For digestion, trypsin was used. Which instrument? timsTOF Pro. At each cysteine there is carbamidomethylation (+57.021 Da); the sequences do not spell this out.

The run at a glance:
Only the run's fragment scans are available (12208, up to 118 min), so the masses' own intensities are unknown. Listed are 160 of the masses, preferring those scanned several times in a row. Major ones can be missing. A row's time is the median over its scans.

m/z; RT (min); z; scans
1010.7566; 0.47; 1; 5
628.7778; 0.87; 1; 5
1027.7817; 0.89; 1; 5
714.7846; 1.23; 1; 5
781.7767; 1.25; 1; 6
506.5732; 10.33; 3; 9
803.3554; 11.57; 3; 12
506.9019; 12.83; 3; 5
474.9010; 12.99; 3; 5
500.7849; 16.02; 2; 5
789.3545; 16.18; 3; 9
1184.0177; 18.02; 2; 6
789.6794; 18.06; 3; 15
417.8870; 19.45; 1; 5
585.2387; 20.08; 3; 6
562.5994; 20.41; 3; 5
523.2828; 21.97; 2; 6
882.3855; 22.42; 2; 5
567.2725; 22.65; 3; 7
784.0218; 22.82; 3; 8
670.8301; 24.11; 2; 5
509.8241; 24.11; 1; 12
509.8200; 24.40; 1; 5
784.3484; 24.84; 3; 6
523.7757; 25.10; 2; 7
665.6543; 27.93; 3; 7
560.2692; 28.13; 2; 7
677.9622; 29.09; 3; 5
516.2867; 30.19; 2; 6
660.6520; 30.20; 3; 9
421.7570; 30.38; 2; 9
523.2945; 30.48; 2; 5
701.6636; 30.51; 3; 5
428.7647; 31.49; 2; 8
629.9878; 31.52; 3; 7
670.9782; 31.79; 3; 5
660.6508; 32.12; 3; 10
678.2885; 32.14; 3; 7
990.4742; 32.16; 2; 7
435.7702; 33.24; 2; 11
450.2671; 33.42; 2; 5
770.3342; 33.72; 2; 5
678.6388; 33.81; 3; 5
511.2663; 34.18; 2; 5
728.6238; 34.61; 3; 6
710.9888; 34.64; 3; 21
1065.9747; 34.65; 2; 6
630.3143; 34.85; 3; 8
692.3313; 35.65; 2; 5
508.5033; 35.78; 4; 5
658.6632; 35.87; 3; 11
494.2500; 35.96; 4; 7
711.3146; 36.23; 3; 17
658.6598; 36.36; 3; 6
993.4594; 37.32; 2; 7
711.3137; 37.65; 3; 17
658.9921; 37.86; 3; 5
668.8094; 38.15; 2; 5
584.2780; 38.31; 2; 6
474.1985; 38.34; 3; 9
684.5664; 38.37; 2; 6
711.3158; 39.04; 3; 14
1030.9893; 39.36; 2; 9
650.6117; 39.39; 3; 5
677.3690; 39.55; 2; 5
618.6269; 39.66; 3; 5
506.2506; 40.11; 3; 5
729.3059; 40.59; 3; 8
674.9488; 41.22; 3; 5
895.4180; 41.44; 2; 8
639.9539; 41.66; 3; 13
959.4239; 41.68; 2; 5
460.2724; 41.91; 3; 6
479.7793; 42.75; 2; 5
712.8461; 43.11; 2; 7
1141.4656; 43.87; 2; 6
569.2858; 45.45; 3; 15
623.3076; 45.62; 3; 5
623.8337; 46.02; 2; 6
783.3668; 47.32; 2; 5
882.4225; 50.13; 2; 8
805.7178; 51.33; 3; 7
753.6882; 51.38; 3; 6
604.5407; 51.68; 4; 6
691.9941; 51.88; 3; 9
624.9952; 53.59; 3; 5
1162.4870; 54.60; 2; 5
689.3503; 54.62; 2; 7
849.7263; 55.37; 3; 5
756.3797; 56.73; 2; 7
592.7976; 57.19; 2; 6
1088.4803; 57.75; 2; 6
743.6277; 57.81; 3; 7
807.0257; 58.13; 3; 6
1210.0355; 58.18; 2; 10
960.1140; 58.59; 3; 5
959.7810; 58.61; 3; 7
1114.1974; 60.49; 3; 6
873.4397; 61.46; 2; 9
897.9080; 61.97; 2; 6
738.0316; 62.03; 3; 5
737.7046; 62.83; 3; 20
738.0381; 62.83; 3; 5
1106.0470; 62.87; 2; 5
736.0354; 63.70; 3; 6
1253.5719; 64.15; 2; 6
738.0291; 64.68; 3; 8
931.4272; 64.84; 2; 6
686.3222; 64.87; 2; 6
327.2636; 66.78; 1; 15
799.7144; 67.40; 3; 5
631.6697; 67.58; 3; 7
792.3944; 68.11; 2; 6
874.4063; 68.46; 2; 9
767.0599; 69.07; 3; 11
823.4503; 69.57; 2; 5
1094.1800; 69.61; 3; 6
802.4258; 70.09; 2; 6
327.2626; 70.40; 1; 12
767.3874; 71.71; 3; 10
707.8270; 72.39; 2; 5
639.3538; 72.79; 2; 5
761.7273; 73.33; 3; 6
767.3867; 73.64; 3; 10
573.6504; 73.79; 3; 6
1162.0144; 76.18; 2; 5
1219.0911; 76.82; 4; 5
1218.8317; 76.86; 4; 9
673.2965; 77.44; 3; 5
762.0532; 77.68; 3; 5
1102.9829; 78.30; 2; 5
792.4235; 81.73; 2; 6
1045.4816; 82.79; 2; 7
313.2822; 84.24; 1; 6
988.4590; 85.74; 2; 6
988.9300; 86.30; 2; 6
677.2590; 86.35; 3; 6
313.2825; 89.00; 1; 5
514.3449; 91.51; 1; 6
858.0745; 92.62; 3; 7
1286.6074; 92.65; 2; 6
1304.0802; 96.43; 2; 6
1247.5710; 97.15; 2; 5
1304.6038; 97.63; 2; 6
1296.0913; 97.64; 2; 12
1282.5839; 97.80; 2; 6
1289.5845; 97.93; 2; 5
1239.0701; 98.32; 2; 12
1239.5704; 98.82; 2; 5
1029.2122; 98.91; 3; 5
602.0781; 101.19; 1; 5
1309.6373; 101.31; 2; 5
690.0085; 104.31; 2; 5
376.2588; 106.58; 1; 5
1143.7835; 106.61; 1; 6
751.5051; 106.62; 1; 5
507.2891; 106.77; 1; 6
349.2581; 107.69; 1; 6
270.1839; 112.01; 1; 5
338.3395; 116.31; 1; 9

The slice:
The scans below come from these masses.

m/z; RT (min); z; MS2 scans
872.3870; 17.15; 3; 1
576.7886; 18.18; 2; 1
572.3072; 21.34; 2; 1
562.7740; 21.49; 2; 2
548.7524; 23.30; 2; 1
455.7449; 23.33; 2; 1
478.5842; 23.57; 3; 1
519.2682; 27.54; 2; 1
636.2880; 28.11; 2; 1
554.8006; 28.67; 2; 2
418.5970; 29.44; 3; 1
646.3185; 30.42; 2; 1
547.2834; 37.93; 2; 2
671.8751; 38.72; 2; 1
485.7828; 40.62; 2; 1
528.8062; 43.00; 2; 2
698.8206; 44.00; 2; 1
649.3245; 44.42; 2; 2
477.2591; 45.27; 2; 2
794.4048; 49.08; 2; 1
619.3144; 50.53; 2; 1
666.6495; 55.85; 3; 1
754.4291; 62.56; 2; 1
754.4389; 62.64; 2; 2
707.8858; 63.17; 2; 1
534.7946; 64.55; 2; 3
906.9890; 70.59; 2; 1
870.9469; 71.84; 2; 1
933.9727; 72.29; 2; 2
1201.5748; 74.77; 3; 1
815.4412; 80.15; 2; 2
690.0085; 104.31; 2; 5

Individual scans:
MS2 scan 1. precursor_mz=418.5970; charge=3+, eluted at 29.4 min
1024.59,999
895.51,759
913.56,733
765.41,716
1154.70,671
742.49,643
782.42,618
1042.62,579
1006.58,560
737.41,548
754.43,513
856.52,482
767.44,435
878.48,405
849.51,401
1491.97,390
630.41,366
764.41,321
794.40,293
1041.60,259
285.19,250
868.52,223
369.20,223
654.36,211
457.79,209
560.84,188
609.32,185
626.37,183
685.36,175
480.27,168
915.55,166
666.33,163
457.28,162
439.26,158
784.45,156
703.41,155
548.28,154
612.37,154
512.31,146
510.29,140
Best candidate: VLQGNLGRGVIK, probability 98%
Identified fragments:
439.26,b9-H2O++
457.28,y9++
612.37,y6-NH3
742.49,y7
856.52,y8
878.48,b9-NH3
895.51,b9
913.56,y9
1024.59,y10-NH3
1041.60,y10
1154.70,y11

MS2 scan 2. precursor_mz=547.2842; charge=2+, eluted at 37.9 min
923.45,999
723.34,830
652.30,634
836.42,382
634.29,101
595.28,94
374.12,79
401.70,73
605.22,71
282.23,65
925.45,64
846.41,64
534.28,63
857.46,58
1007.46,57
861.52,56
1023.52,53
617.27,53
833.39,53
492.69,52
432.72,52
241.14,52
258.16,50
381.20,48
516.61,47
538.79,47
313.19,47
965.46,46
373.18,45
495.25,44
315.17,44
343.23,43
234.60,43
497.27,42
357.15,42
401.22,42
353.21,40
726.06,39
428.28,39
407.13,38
Best candidate: AVSLAGGFSER, probability 99%
Identified fragments:
353.21,b4-H2O
373.18,y3-H2O
595.28,y5
634.29,y6-H2O
652.30,y6
723.34,y7
836.42,y8
923.45,y9

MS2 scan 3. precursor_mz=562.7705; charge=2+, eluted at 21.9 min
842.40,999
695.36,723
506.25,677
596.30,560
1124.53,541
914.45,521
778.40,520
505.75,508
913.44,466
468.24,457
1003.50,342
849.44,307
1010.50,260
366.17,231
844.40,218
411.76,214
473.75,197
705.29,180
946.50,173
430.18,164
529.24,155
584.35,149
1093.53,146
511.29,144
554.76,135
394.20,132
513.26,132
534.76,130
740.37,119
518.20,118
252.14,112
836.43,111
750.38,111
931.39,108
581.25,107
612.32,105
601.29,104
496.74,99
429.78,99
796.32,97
Best candidate: GGPAM(+15.99)VQFSSK, probability 99%
Identified fragments:
430.18,b5
468.24,y4
496.74,y9-H2O++
505.75,y9++
529.24,b6
596.30,y5
740.37,b8-CH4SO
778.40,y7-CH4SO
842.40,y7
849.44,y8-CH4SO
913.44,y8
914.45,y8 isotope
946.50,y9-CH4SO
1010.50,y9

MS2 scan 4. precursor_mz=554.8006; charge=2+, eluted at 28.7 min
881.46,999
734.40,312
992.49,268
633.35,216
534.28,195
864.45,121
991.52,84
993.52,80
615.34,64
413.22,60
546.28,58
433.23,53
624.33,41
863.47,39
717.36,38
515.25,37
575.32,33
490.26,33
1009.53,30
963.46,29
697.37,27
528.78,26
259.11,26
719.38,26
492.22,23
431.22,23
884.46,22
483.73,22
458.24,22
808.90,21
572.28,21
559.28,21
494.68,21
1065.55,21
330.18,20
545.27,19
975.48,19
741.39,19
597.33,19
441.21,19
Best candidate: VQFTVTTGQK, probability 99%
Identified fragments:
433.23,y4
458.24,b4-H2O
534.28,y5
546.28,parent-NH3++
575.32,b5
615.34,y6-H2O
633.35,y6
717.36,y7-NH3
734.40,y7
863.47,y8-H2O
864.45,y8-NH3
881.46,y8
991.52,y9-H2O
992.49,y9-NH3
1009.53,y9

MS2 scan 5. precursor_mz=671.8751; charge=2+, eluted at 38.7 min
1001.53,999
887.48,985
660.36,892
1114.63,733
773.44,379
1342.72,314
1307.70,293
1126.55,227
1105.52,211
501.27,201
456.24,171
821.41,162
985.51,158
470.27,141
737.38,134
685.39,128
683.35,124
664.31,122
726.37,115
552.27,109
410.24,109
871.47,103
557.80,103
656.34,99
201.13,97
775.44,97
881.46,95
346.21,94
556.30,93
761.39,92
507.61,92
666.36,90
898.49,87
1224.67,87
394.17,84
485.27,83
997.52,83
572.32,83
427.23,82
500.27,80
Best candidate: EVINNLSQVAQK, probability 90%
Identified fragments:
201.13,a2
346.21,y3
427.23,QVAQ internal
456.24,b4
501.27,y9++
552.27,b5-H2O
556.30,y5-NH3
557.80,y10++
660.36,y6
666.36,b6-NH3
773.44,y7
887.48,y8
997.52,b9
1001.53,y9
1114.63,y10
1342.72,parent

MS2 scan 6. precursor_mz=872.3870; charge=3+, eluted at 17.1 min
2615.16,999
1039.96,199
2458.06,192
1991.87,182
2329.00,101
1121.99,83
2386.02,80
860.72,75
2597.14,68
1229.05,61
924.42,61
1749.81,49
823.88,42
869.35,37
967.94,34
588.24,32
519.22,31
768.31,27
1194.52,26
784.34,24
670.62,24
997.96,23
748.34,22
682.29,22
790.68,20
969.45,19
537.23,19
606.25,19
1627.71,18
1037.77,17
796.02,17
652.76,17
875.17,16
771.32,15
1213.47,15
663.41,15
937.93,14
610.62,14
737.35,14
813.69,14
Best candidate: SAAGSYSGSTTGASSNTSSSSRAYGASR, probability 90%
Identified fragments:
519.22,b6-H2O
537.23,b6
606.25,b7-H2O
768.31,b9
869.35,b10
924.42,y19++
967.94,y20++
1039.96,y22++
1229.05,y26++
1627.71,y17-H2O
1991.87,b22
2329.00,y24
2386.02,y25

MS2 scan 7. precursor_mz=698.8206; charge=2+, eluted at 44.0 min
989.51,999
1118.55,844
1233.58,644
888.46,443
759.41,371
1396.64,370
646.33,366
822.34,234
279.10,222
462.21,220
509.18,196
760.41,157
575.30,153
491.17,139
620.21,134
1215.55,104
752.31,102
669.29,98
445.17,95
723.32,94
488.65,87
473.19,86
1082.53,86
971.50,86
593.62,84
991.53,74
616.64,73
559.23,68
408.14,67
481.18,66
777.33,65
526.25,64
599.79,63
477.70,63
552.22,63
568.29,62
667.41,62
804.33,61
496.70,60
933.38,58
Best candidate: YDETELAIEADK, probability 99%
Identified fragments:
279.10,b2
408.14,b3
462.21,y4
491.17,b4-H2O
509.18,b4
575.30,y5
620.21,b5-H2O
646.33,y6
759.41,y7
804.33,b7-H2O
822.34,b7
888.46,y8
971.50,y9-H2O
989.51,y9
1118.55,y10
1215.55,y11-H2O
1233.58,y11
1396.64,parent

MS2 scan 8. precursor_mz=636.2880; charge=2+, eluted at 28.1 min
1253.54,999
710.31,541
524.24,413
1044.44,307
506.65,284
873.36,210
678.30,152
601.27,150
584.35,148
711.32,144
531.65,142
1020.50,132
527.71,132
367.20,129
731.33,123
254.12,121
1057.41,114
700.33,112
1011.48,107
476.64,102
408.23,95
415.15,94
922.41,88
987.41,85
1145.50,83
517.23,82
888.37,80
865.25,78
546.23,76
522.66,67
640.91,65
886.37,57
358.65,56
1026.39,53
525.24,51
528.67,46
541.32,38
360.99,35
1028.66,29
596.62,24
Best candidate: QVGNYGESFDR, probability 90%
Identified fragments:
524.24,y4
601.27,b6-H2O
710.31,y6
987.41,y8
1044.44,y9

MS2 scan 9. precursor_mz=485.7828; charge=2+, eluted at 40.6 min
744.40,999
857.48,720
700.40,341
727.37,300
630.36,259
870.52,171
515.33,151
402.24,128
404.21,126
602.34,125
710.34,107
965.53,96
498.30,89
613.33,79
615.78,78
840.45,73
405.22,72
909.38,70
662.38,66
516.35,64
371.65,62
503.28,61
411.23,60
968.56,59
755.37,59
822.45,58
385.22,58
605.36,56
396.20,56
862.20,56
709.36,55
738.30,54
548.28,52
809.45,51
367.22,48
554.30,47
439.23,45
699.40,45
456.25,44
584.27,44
Best candidate: LLNDLQVR, probability 99%
Identified fragments:
385.22,y3-NH3
402.24,y3
456.25,b4
498.30,y4-NH3
515.33,y4
613.33,y5-NH3
630.36,y5
727.37,y6-NH3
744.40,y6
840.45,y7-NH3
857.48,y7

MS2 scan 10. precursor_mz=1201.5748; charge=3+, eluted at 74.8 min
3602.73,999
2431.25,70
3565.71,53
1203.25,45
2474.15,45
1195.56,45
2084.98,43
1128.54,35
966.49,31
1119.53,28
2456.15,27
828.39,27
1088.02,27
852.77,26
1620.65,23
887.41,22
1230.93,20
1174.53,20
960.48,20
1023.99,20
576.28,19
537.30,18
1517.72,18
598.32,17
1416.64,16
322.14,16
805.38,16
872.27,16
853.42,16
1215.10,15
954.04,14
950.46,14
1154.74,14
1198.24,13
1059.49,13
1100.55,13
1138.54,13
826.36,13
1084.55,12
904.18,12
Best candidate: GDFRNNVNEQPGSASVVQSVSTSLN(+0.98)GLGYSGIGYK, probability 45% or other, probability 55%
Identified fragments:
537.30,y5
828.39,b16-NH3++
950.46,b18++
1128.54,b22-H2O++
1174.53,b10
1195.56,parent-H2O+++
1215.10,y25++
1517.72,y15
2456.15,b24-H2O
2474.15,b24

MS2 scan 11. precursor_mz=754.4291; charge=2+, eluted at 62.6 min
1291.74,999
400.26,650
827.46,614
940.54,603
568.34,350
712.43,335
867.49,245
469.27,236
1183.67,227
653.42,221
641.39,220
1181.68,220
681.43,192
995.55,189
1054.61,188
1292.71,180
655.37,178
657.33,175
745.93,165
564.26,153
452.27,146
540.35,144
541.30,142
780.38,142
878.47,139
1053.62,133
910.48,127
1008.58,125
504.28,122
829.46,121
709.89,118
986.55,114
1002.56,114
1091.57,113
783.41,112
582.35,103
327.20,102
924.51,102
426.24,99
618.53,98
Best candidate: VVQQLIDAGAIPVGK, probability 90%
Identified fragments:
327.20,b3
400.26,y4
540.35,a5
568.34,b5
641.39,y7
681.43,b6
712.43,y8
745.93,parent-NH3++
827.46,y9
867.49,b8
924.51,b9
940.54,y10
995.55,b10
1053.62,y11
1181.68,y12
1291.74,y13-H2O
1292.71,y13-NH3

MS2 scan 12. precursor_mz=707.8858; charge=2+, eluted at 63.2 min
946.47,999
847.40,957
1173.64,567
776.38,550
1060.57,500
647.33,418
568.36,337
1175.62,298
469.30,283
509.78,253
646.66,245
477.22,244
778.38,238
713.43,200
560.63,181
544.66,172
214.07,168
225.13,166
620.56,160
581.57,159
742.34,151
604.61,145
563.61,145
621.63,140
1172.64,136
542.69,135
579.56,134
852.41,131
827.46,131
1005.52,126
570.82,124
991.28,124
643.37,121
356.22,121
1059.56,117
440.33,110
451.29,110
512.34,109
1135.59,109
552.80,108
Best candidate: EILLVAEAVSNEK, probability 99%
Identified fragments:
356.22,b3
451.29,b4-H2O
469.30,b4
477.22,y4
568.36,b5
643.37,y12++
647.33,y6
776.38,y7
847.40,y8
946.47,y9
1059.56,y10
1172.64,y11

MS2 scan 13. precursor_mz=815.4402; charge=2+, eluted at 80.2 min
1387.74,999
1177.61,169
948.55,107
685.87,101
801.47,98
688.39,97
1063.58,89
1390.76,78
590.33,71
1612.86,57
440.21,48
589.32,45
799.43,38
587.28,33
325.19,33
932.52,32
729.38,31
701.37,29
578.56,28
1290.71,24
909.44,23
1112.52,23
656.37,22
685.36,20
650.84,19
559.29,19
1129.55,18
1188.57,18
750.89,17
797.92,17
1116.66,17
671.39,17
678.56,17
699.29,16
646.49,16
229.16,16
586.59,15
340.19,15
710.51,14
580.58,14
Best candidate: EIPINDFLVNTNIK, probability 99%
Identified fragments:
325.19,PIN internal
340.19,b3
440.21,PIND internal
587.28,PINDF internal
589.32,y5
685.87,y12-NH3++
688.39,y6
801.47,y7
948.55,y8
1063.58,y9
1177.61,y10
1290.71,y11
1387.74,y12

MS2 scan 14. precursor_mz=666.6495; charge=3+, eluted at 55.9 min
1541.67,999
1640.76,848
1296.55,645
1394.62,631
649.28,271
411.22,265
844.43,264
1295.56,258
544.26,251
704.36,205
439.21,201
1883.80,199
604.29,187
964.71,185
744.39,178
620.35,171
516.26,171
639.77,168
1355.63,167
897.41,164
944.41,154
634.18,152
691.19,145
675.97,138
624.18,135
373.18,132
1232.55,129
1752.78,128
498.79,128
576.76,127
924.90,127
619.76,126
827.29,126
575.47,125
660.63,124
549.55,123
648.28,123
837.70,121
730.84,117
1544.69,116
Best candidate: IDEVFVGSCM(+15.99)TNIGHFR, probability 90%
Identified fragments:
439.21,b4-H2O
516.26,y4
604.29,b5
619.76,y10++
639.77,y11-NH3++
648.28,y11++
660.63,parent-H2O+++
844.43,y7
1295.56,y11
1394.62,y12
1541.67,y13
1640.76,y14
1752.78,y15-NH3

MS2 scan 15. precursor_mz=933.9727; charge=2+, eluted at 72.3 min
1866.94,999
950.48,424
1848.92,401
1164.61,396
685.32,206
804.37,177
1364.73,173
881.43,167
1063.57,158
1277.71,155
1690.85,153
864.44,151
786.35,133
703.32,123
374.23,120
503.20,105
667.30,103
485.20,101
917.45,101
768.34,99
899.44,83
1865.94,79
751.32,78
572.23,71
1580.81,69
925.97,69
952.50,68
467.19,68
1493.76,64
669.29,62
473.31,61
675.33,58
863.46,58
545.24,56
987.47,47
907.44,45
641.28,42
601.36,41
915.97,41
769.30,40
Best candidate: TGQSESITISFDQVLNK, probability 99%
Identified fragments:
374.23,y3
473.31,y4
485.20,b5-H2O
503.20,b5
572.23,b6-H2O
601.36,y5
685.32,b7-H2O
703.32,b7
786.35,b8-H2O
804.37,b8
863.46,y7
899.44,b9-H2O
917.45,b9
950.48,y8
987.47,b10-NH3
1063.57,y9
1164.61,y10
1277.71,y11
1364.73,y12
1493.76,y13
1580.81,y14
1690.85,y15-H2O

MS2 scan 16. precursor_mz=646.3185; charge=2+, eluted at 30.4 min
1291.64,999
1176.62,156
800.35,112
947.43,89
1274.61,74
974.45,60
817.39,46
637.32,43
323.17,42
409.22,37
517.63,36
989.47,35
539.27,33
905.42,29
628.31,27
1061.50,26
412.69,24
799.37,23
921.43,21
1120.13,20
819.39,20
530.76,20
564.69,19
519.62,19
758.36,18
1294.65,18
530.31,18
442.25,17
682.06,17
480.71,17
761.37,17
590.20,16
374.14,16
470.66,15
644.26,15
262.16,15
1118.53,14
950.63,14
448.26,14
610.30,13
Best candidate: DVLFGDDARQR, probability 98%
Identified fragments:
323.17,y5++
442.25,y3-NH3
530.31,y4
530.76,y9-NH3++
539.27,y9++
628.31,y5-NH3
637.32,parent-H2O++
799.37,y7-H2O
817.39,y7
947.43,y8-NH3
989.47,b9
1176.62,y10
1291.64,parent

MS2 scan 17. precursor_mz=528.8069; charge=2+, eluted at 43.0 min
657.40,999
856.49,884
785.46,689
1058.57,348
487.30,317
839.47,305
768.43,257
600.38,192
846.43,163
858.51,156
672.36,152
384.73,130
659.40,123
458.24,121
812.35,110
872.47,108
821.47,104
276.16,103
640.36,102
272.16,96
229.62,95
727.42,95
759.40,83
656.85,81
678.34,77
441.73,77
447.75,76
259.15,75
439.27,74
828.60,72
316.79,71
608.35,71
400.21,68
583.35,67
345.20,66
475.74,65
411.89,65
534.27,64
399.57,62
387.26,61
Best candidate: SLAQGIAQLR, probability 99%
Identified fragments:
272.16,b3
400.21,b4
487.30,y4
583.35,y5-NH3
600.38,y5
640.36,y6-NH3
657.40,y6
768.43,y7-NH3
785.46,y7
839.47,y8-NH3
856.49,y8

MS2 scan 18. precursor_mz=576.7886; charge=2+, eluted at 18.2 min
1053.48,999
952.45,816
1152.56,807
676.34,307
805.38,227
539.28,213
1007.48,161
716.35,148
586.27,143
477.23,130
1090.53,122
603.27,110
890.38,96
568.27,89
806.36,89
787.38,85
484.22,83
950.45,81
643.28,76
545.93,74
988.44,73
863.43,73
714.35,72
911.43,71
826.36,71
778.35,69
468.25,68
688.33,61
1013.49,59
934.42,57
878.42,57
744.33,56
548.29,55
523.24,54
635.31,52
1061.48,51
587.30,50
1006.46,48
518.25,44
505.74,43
Best candidate: VTFEHATGYK, probability 99%
Identified fragments:
468.25,y4
477.23,b4
518.25,y9-H2O++
539.28,y5
568.27,parent-NH3++
676.34,y6
787.38,y7-H2O
805.38,y7
952.45,y8
988.44,b9-H2O
1006.46,b9
1053.48,y9
1152.56,parent

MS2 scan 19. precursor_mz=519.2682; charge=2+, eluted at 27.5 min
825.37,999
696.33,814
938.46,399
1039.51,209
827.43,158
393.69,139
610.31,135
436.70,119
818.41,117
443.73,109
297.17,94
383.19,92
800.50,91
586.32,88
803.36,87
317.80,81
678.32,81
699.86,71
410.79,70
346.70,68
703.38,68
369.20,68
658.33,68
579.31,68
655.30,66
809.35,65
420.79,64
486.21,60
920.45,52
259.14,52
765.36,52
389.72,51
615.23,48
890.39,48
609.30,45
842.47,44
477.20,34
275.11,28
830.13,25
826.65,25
Best candidate: VLESGEFTR, probability 99%
Identified fragments:
259.14,y2-NH3
609.30,y5
678.32,y6-H2O
696.33,y6
825.37,y7
920.45,y8-H2O
938.46,y8

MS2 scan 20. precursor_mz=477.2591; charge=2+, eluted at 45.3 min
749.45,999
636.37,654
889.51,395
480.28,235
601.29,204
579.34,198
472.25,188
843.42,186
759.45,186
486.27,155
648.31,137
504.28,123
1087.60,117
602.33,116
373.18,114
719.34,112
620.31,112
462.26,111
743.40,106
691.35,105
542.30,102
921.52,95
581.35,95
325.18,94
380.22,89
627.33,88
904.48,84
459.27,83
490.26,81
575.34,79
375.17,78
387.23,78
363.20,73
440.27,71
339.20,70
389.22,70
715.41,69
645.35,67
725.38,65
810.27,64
Best candidate: GM(+15.99)LGVFSVK, probability 99%
Identified fragments:
375.17,b4
462.26,y4-H2O
480.28,y4
579.34,y5
636.37,y6
743.40,b8-CH4SO
749.45,y7

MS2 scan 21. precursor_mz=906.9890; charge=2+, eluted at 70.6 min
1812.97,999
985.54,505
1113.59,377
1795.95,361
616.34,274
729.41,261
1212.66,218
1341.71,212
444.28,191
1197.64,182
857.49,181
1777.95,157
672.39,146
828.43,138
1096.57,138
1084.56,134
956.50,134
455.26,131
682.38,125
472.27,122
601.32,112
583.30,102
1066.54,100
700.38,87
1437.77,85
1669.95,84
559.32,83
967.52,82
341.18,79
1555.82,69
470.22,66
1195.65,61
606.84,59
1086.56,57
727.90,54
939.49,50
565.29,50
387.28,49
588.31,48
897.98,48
Best candidate: SGLTLEVQQQLGDGVIR, probability 99%
Identified fragments:
341.18,b4-H2O
444.28,a5
472.27,b5
559.32,y5
583.30,b6-H2O
601.32,b6
606.84,y11++
616.34,y6
672.39,a7
682.38,b7-H2O
700.38,b7
727.90,y13++
828.43,b8
857.49,y8
897.98,parent-H2O++
939.49,b9-NH3
956.50,b9
967.52,y9-H2O
985.54,y9
1066.54,b10-H2O
1084.56,b10
1096.57,y10-NH3
1113.59,y10
1195.65,y11-NH3
1197.64,b11
1212.66,y11
1341.71,y12
1437.77,y13-NH3
1555.82,y14
1812.97,parent

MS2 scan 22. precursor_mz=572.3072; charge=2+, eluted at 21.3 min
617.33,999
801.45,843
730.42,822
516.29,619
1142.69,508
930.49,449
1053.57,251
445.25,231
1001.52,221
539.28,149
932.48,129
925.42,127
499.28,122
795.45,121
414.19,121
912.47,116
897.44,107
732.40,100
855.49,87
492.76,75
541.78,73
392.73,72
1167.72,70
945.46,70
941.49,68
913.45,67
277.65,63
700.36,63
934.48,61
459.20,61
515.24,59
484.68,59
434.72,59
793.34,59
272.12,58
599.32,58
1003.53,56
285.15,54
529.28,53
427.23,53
Best candidate: AAAEALTAAQAR, probability 99%
Identified fragments:
414.19,b5
427.23,y4-H2O
445.25,y4
492.76,y10-NH3++
516.29,y5
599.32,y6-H2O
617.33,y6
730.42,y7
801.45,y8
912.47,y9-H2O
913.45,y9-NH3
930.49,y9
1001.52,y10

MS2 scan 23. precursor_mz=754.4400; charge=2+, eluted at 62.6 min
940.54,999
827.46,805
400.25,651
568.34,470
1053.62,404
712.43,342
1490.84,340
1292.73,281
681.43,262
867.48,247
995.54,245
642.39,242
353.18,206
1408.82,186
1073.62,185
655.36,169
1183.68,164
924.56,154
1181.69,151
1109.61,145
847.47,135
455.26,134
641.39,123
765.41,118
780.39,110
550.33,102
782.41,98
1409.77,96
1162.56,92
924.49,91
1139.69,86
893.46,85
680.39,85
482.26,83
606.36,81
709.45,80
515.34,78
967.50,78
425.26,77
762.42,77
Same precursor as scan 11 and at about the same time. Shared peaks include scan 11's b10, y4, y7, y8, y9, y10, y11 and y12.
Best candidate: VVQQLIDAGAIPVGK, probability 99%
Identified fragments:
400.25,y4
455.26,b4
550.33,b5-H2O
568.34,b5
641.39,y7
655.36,y13++
681.43,b6
712.43,y8
827.46,y9
867.48,b8
924.49,b9
940.54,y10
995.54,b10
1053.62,y11
1181.69,y12
1292.73,y13-NH3
1408.82,y14

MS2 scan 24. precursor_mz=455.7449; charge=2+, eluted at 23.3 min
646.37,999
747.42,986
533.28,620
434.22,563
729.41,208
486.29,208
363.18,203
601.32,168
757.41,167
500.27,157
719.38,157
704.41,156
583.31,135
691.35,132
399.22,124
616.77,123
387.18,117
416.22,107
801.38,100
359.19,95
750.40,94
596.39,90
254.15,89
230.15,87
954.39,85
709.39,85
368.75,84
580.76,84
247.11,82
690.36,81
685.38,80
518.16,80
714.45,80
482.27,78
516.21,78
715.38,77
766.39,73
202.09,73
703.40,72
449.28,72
Best candidate: YTLVADTK, probability 99%
Identified fragments:
230.15,y2-H2O
247.11,b2-H2O
363.18,y3
399.22,LVAD internal
434.22,y4
533.28,y5
646.37,y6
729.41,y7-H2O
747.42,y7

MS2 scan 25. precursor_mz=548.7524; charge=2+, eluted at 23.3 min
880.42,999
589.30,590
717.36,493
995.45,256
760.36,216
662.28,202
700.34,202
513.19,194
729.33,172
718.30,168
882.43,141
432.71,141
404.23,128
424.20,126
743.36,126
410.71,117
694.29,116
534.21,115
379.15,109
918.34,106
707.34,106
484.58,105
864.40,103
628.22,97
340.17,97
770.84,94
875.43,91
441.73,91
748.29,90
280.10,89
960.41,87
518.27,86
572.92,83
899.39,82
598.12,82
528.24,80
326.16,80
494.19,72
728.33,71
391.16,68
Best candidate: TDYQANAWK, probability 99%
Identified fragments:
404.23,y3
518.27,y4
589.30,y5
700.34,y6-NH3
717.36,y6
880.42,y7
995.45,y8

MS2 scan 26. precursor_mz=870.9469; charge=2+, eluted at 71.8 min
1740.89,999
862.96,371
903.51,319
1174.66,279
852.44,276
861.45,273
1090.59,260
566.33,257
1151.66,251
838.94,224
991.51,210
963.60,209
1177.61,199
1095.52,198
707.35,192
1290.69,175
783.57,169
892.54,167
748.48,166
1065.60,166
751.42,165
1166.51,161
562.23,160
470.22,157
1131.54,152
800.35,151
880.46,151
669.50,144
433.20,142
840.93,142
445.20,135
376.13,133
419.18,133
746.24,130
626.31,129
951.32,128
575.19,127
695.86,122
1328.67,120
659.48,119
Best candidate: M(+15.99)NNDVSTAATYALLLK, probability 75% or other, probability 25%
Identified fragments:
376.13,b3
838.94,parent-CH4SO++
892.54,y8
963.60,y9
1151.66,y11
1740.89,parent

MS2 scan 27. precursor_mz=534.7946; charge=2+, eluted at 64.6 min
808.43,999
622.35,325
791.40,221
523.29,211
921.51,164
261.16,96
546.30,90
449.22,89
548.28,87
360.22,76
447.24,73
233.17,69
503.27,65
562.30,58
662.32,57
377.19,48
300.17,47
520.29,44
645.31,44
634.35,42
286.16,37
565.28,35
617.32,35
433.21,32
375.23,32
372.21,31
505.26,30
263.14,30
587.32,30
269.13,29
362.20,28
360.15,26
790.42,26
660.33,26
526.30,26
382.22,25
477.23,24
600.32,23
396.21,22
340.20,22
Best candidate: FLWVYVNK, probability 99%
Identified fragments:
233.17,a2
261.16,b2
263.14,VY internal
300.17,LW internal
360.22,y3
396.21,y6-NH3++
447.24,b3
523.29,y4
546.30,b4
548.28,WVYV internal
562.30,LWVY internal
622.35,y5
790.42,b6-H2O
791.40,y6-NH3
808.43,b6
921.51,y7

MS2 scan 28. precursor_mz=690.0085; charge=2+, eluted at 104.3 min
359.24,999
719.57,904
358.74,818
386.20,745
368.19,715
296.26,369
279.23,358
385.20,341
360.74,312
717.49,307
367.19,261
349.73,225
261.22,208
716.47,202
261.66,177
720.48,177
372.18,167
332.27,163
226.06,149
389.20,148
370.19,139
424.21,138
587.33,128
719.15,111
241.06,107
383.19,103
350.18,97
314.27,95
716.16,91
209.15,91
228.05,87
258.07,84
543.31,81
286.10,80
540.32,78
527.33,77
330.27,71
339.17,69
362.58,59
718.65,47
Best candidate: unknown

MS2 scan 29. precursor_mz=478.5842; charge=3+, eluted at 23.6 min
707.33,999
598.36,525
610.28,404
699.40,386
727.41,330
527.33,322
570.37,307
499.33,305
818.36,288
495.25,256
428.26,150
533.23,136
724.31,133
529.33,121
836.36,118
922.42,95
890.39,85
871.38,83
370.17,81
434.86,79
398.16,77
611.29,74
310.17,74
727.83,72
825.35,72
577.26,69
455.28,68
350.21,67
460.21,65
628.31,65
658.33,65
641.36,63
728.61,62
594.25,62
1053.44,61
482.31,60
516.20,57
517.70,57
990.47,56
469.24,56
Best candidate: TRIGVAEPDGQYK, probability 99%
Identified fragments:
310.17,y2
398.16,PDGQ internal
428.26,b4
495.25,y4
499.33,a5
527.33,b5
570.37,a6
598.36,b6
610.28,y5
658.33,y12-NH3++
707.33,y6
727.41,b7
818.36,y7-H2O
836.36,y7
890.39,y8-NH3

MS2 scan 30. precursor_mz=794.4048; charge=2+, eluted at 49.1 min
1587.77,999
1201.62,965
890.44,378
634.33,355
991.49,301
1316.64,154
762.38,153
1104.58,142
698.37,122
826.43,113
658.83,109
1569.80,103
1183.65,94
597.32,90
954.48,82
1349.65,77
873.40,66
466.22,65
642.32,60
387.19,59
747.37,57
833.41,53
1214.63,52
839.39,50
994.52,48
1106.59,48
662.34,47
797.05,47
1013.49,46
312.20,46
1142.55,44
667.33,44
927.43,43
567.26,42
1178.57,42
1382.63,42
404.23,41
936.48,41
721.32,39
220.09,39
Best candidate: ASIDPLTGAQPYQAR, probability 99%
Identified fragments:
387.19,b4
466.22,b5-H2O
597.32,b6
634.33,y5
658.83,y12++
698.37,b7
762.38,y6
826.43,b9
833.41,y7
873.40,y8-NH3
890.44,y8
936.48,b10-H2O
954.48,b10
991.49,y9
1104.58,y10
1183.65,y11-H2O
1201.62,y11
1214.63,b12
1316.64,y12

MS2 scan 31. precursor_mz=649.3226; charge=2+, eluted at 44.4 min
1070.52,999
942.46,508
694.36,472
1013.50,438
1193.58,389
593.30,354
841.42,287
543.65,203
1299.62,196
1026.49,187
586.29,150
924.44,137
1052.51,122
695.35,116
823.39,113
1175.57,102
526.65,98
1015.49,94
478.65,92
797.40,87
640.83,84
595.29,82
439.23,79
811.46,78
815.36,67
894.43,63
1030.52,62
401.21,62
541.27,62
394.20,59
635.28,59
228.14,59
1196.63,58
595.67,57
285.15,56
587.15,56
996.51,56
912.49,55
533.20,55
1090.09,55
Best candidate: NLGATFTYGTPR, probability 99%
Identified fragments:
285.15,b3
439.23,b5-H2O
586.29,b6-H2O
593.30,y5
640.83,parent-NH3++
694.36,y6
841.42,y7
942.46,y8
1013.50,y9
1026.49,b10
1052.51,y10-H2O
1070.52,y10

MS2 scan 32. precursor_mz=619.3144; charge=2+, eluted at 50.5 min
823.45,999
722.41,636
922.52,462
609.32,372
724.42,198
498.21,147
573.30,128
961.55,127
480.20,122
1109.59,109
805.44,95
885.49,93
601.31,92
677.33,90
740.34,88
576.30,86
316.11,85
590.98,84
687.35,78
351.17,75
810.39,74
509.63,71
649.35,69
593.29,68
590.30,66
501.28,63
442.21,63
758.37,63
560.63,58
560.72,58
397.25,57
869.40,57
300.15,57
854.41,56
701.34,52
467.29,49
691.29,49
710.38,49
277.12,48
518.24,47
Best candidate: EGEVTIEFVSK, probability 99%
Identified fragments:
316.11,b3
498.21,b5-H2O
609.32,y5
722.41,y6
740.34,b7-H2O
805.44,y7-H2O
823.45,y7
922.52,y8

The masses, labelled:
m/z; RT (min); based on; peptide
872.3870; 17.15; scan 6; SAAGSYSGSTTGASSNTSSSSRAYGASR
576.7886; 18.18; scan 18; VTFEHATGYK
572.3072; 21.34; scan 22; AAAEALTAAQAR
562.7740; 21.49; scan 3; GGPAM(+15.99)VQFSSK
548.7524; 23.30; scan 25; TDYQANAWK
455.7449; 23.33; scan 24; YTLVADTK
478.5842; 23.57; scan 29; TRIGVAEPDGQYK
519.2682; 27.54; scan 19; VLESGEFTR
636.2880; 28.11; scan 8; QVGNYGESFDR
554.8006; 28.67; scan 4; VQFTVTTGQK
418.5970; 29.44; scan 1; VLQGNLGRGVIK
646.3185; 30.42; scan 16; DVLFGDDARQR
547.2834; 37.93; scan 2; AVSLAGGFSER
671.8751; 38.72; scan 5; EVINNLSQVAQK
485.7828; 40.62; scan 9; LLNDLQVR
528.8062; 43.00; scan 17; SLAQGIAQLR
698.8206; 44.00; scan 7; YDETELAIEADK
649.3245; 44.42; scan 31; NLGATFTYGTPR
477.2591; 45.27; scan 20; GM(+15.99)LGVFSVK
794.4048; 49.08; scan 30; ASIDPLTGAQPYQAR
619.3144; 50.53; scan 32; EGEVTIEFVSK
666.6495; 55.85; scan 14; IDEVFVGSCM(+15.99)TNIGHFR
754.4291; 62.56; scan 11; VVQQLIDAGAIPVGK
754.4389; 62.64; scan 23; VVQQLIDAGAIPVGK
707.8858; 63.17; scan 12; EILLVAEAVSNEK
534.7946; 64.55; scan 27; FLWVYVNK
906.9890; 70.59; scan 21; SGLTLEVQQQLGDGVIR
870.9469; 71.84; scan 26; M(+15.99)NNDVSTAATYALLLK (uncertain)
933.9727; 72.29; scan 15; TGQSESITISFDQVLNK
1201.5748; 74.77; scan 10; GDFRNNVNEQPGSASVVQSVSTSLN(+0.98)GLGYSGIGYK (only a guess)
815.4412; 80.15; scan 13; EIPINDFLVNTNIK
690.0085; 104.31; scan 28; unlabelled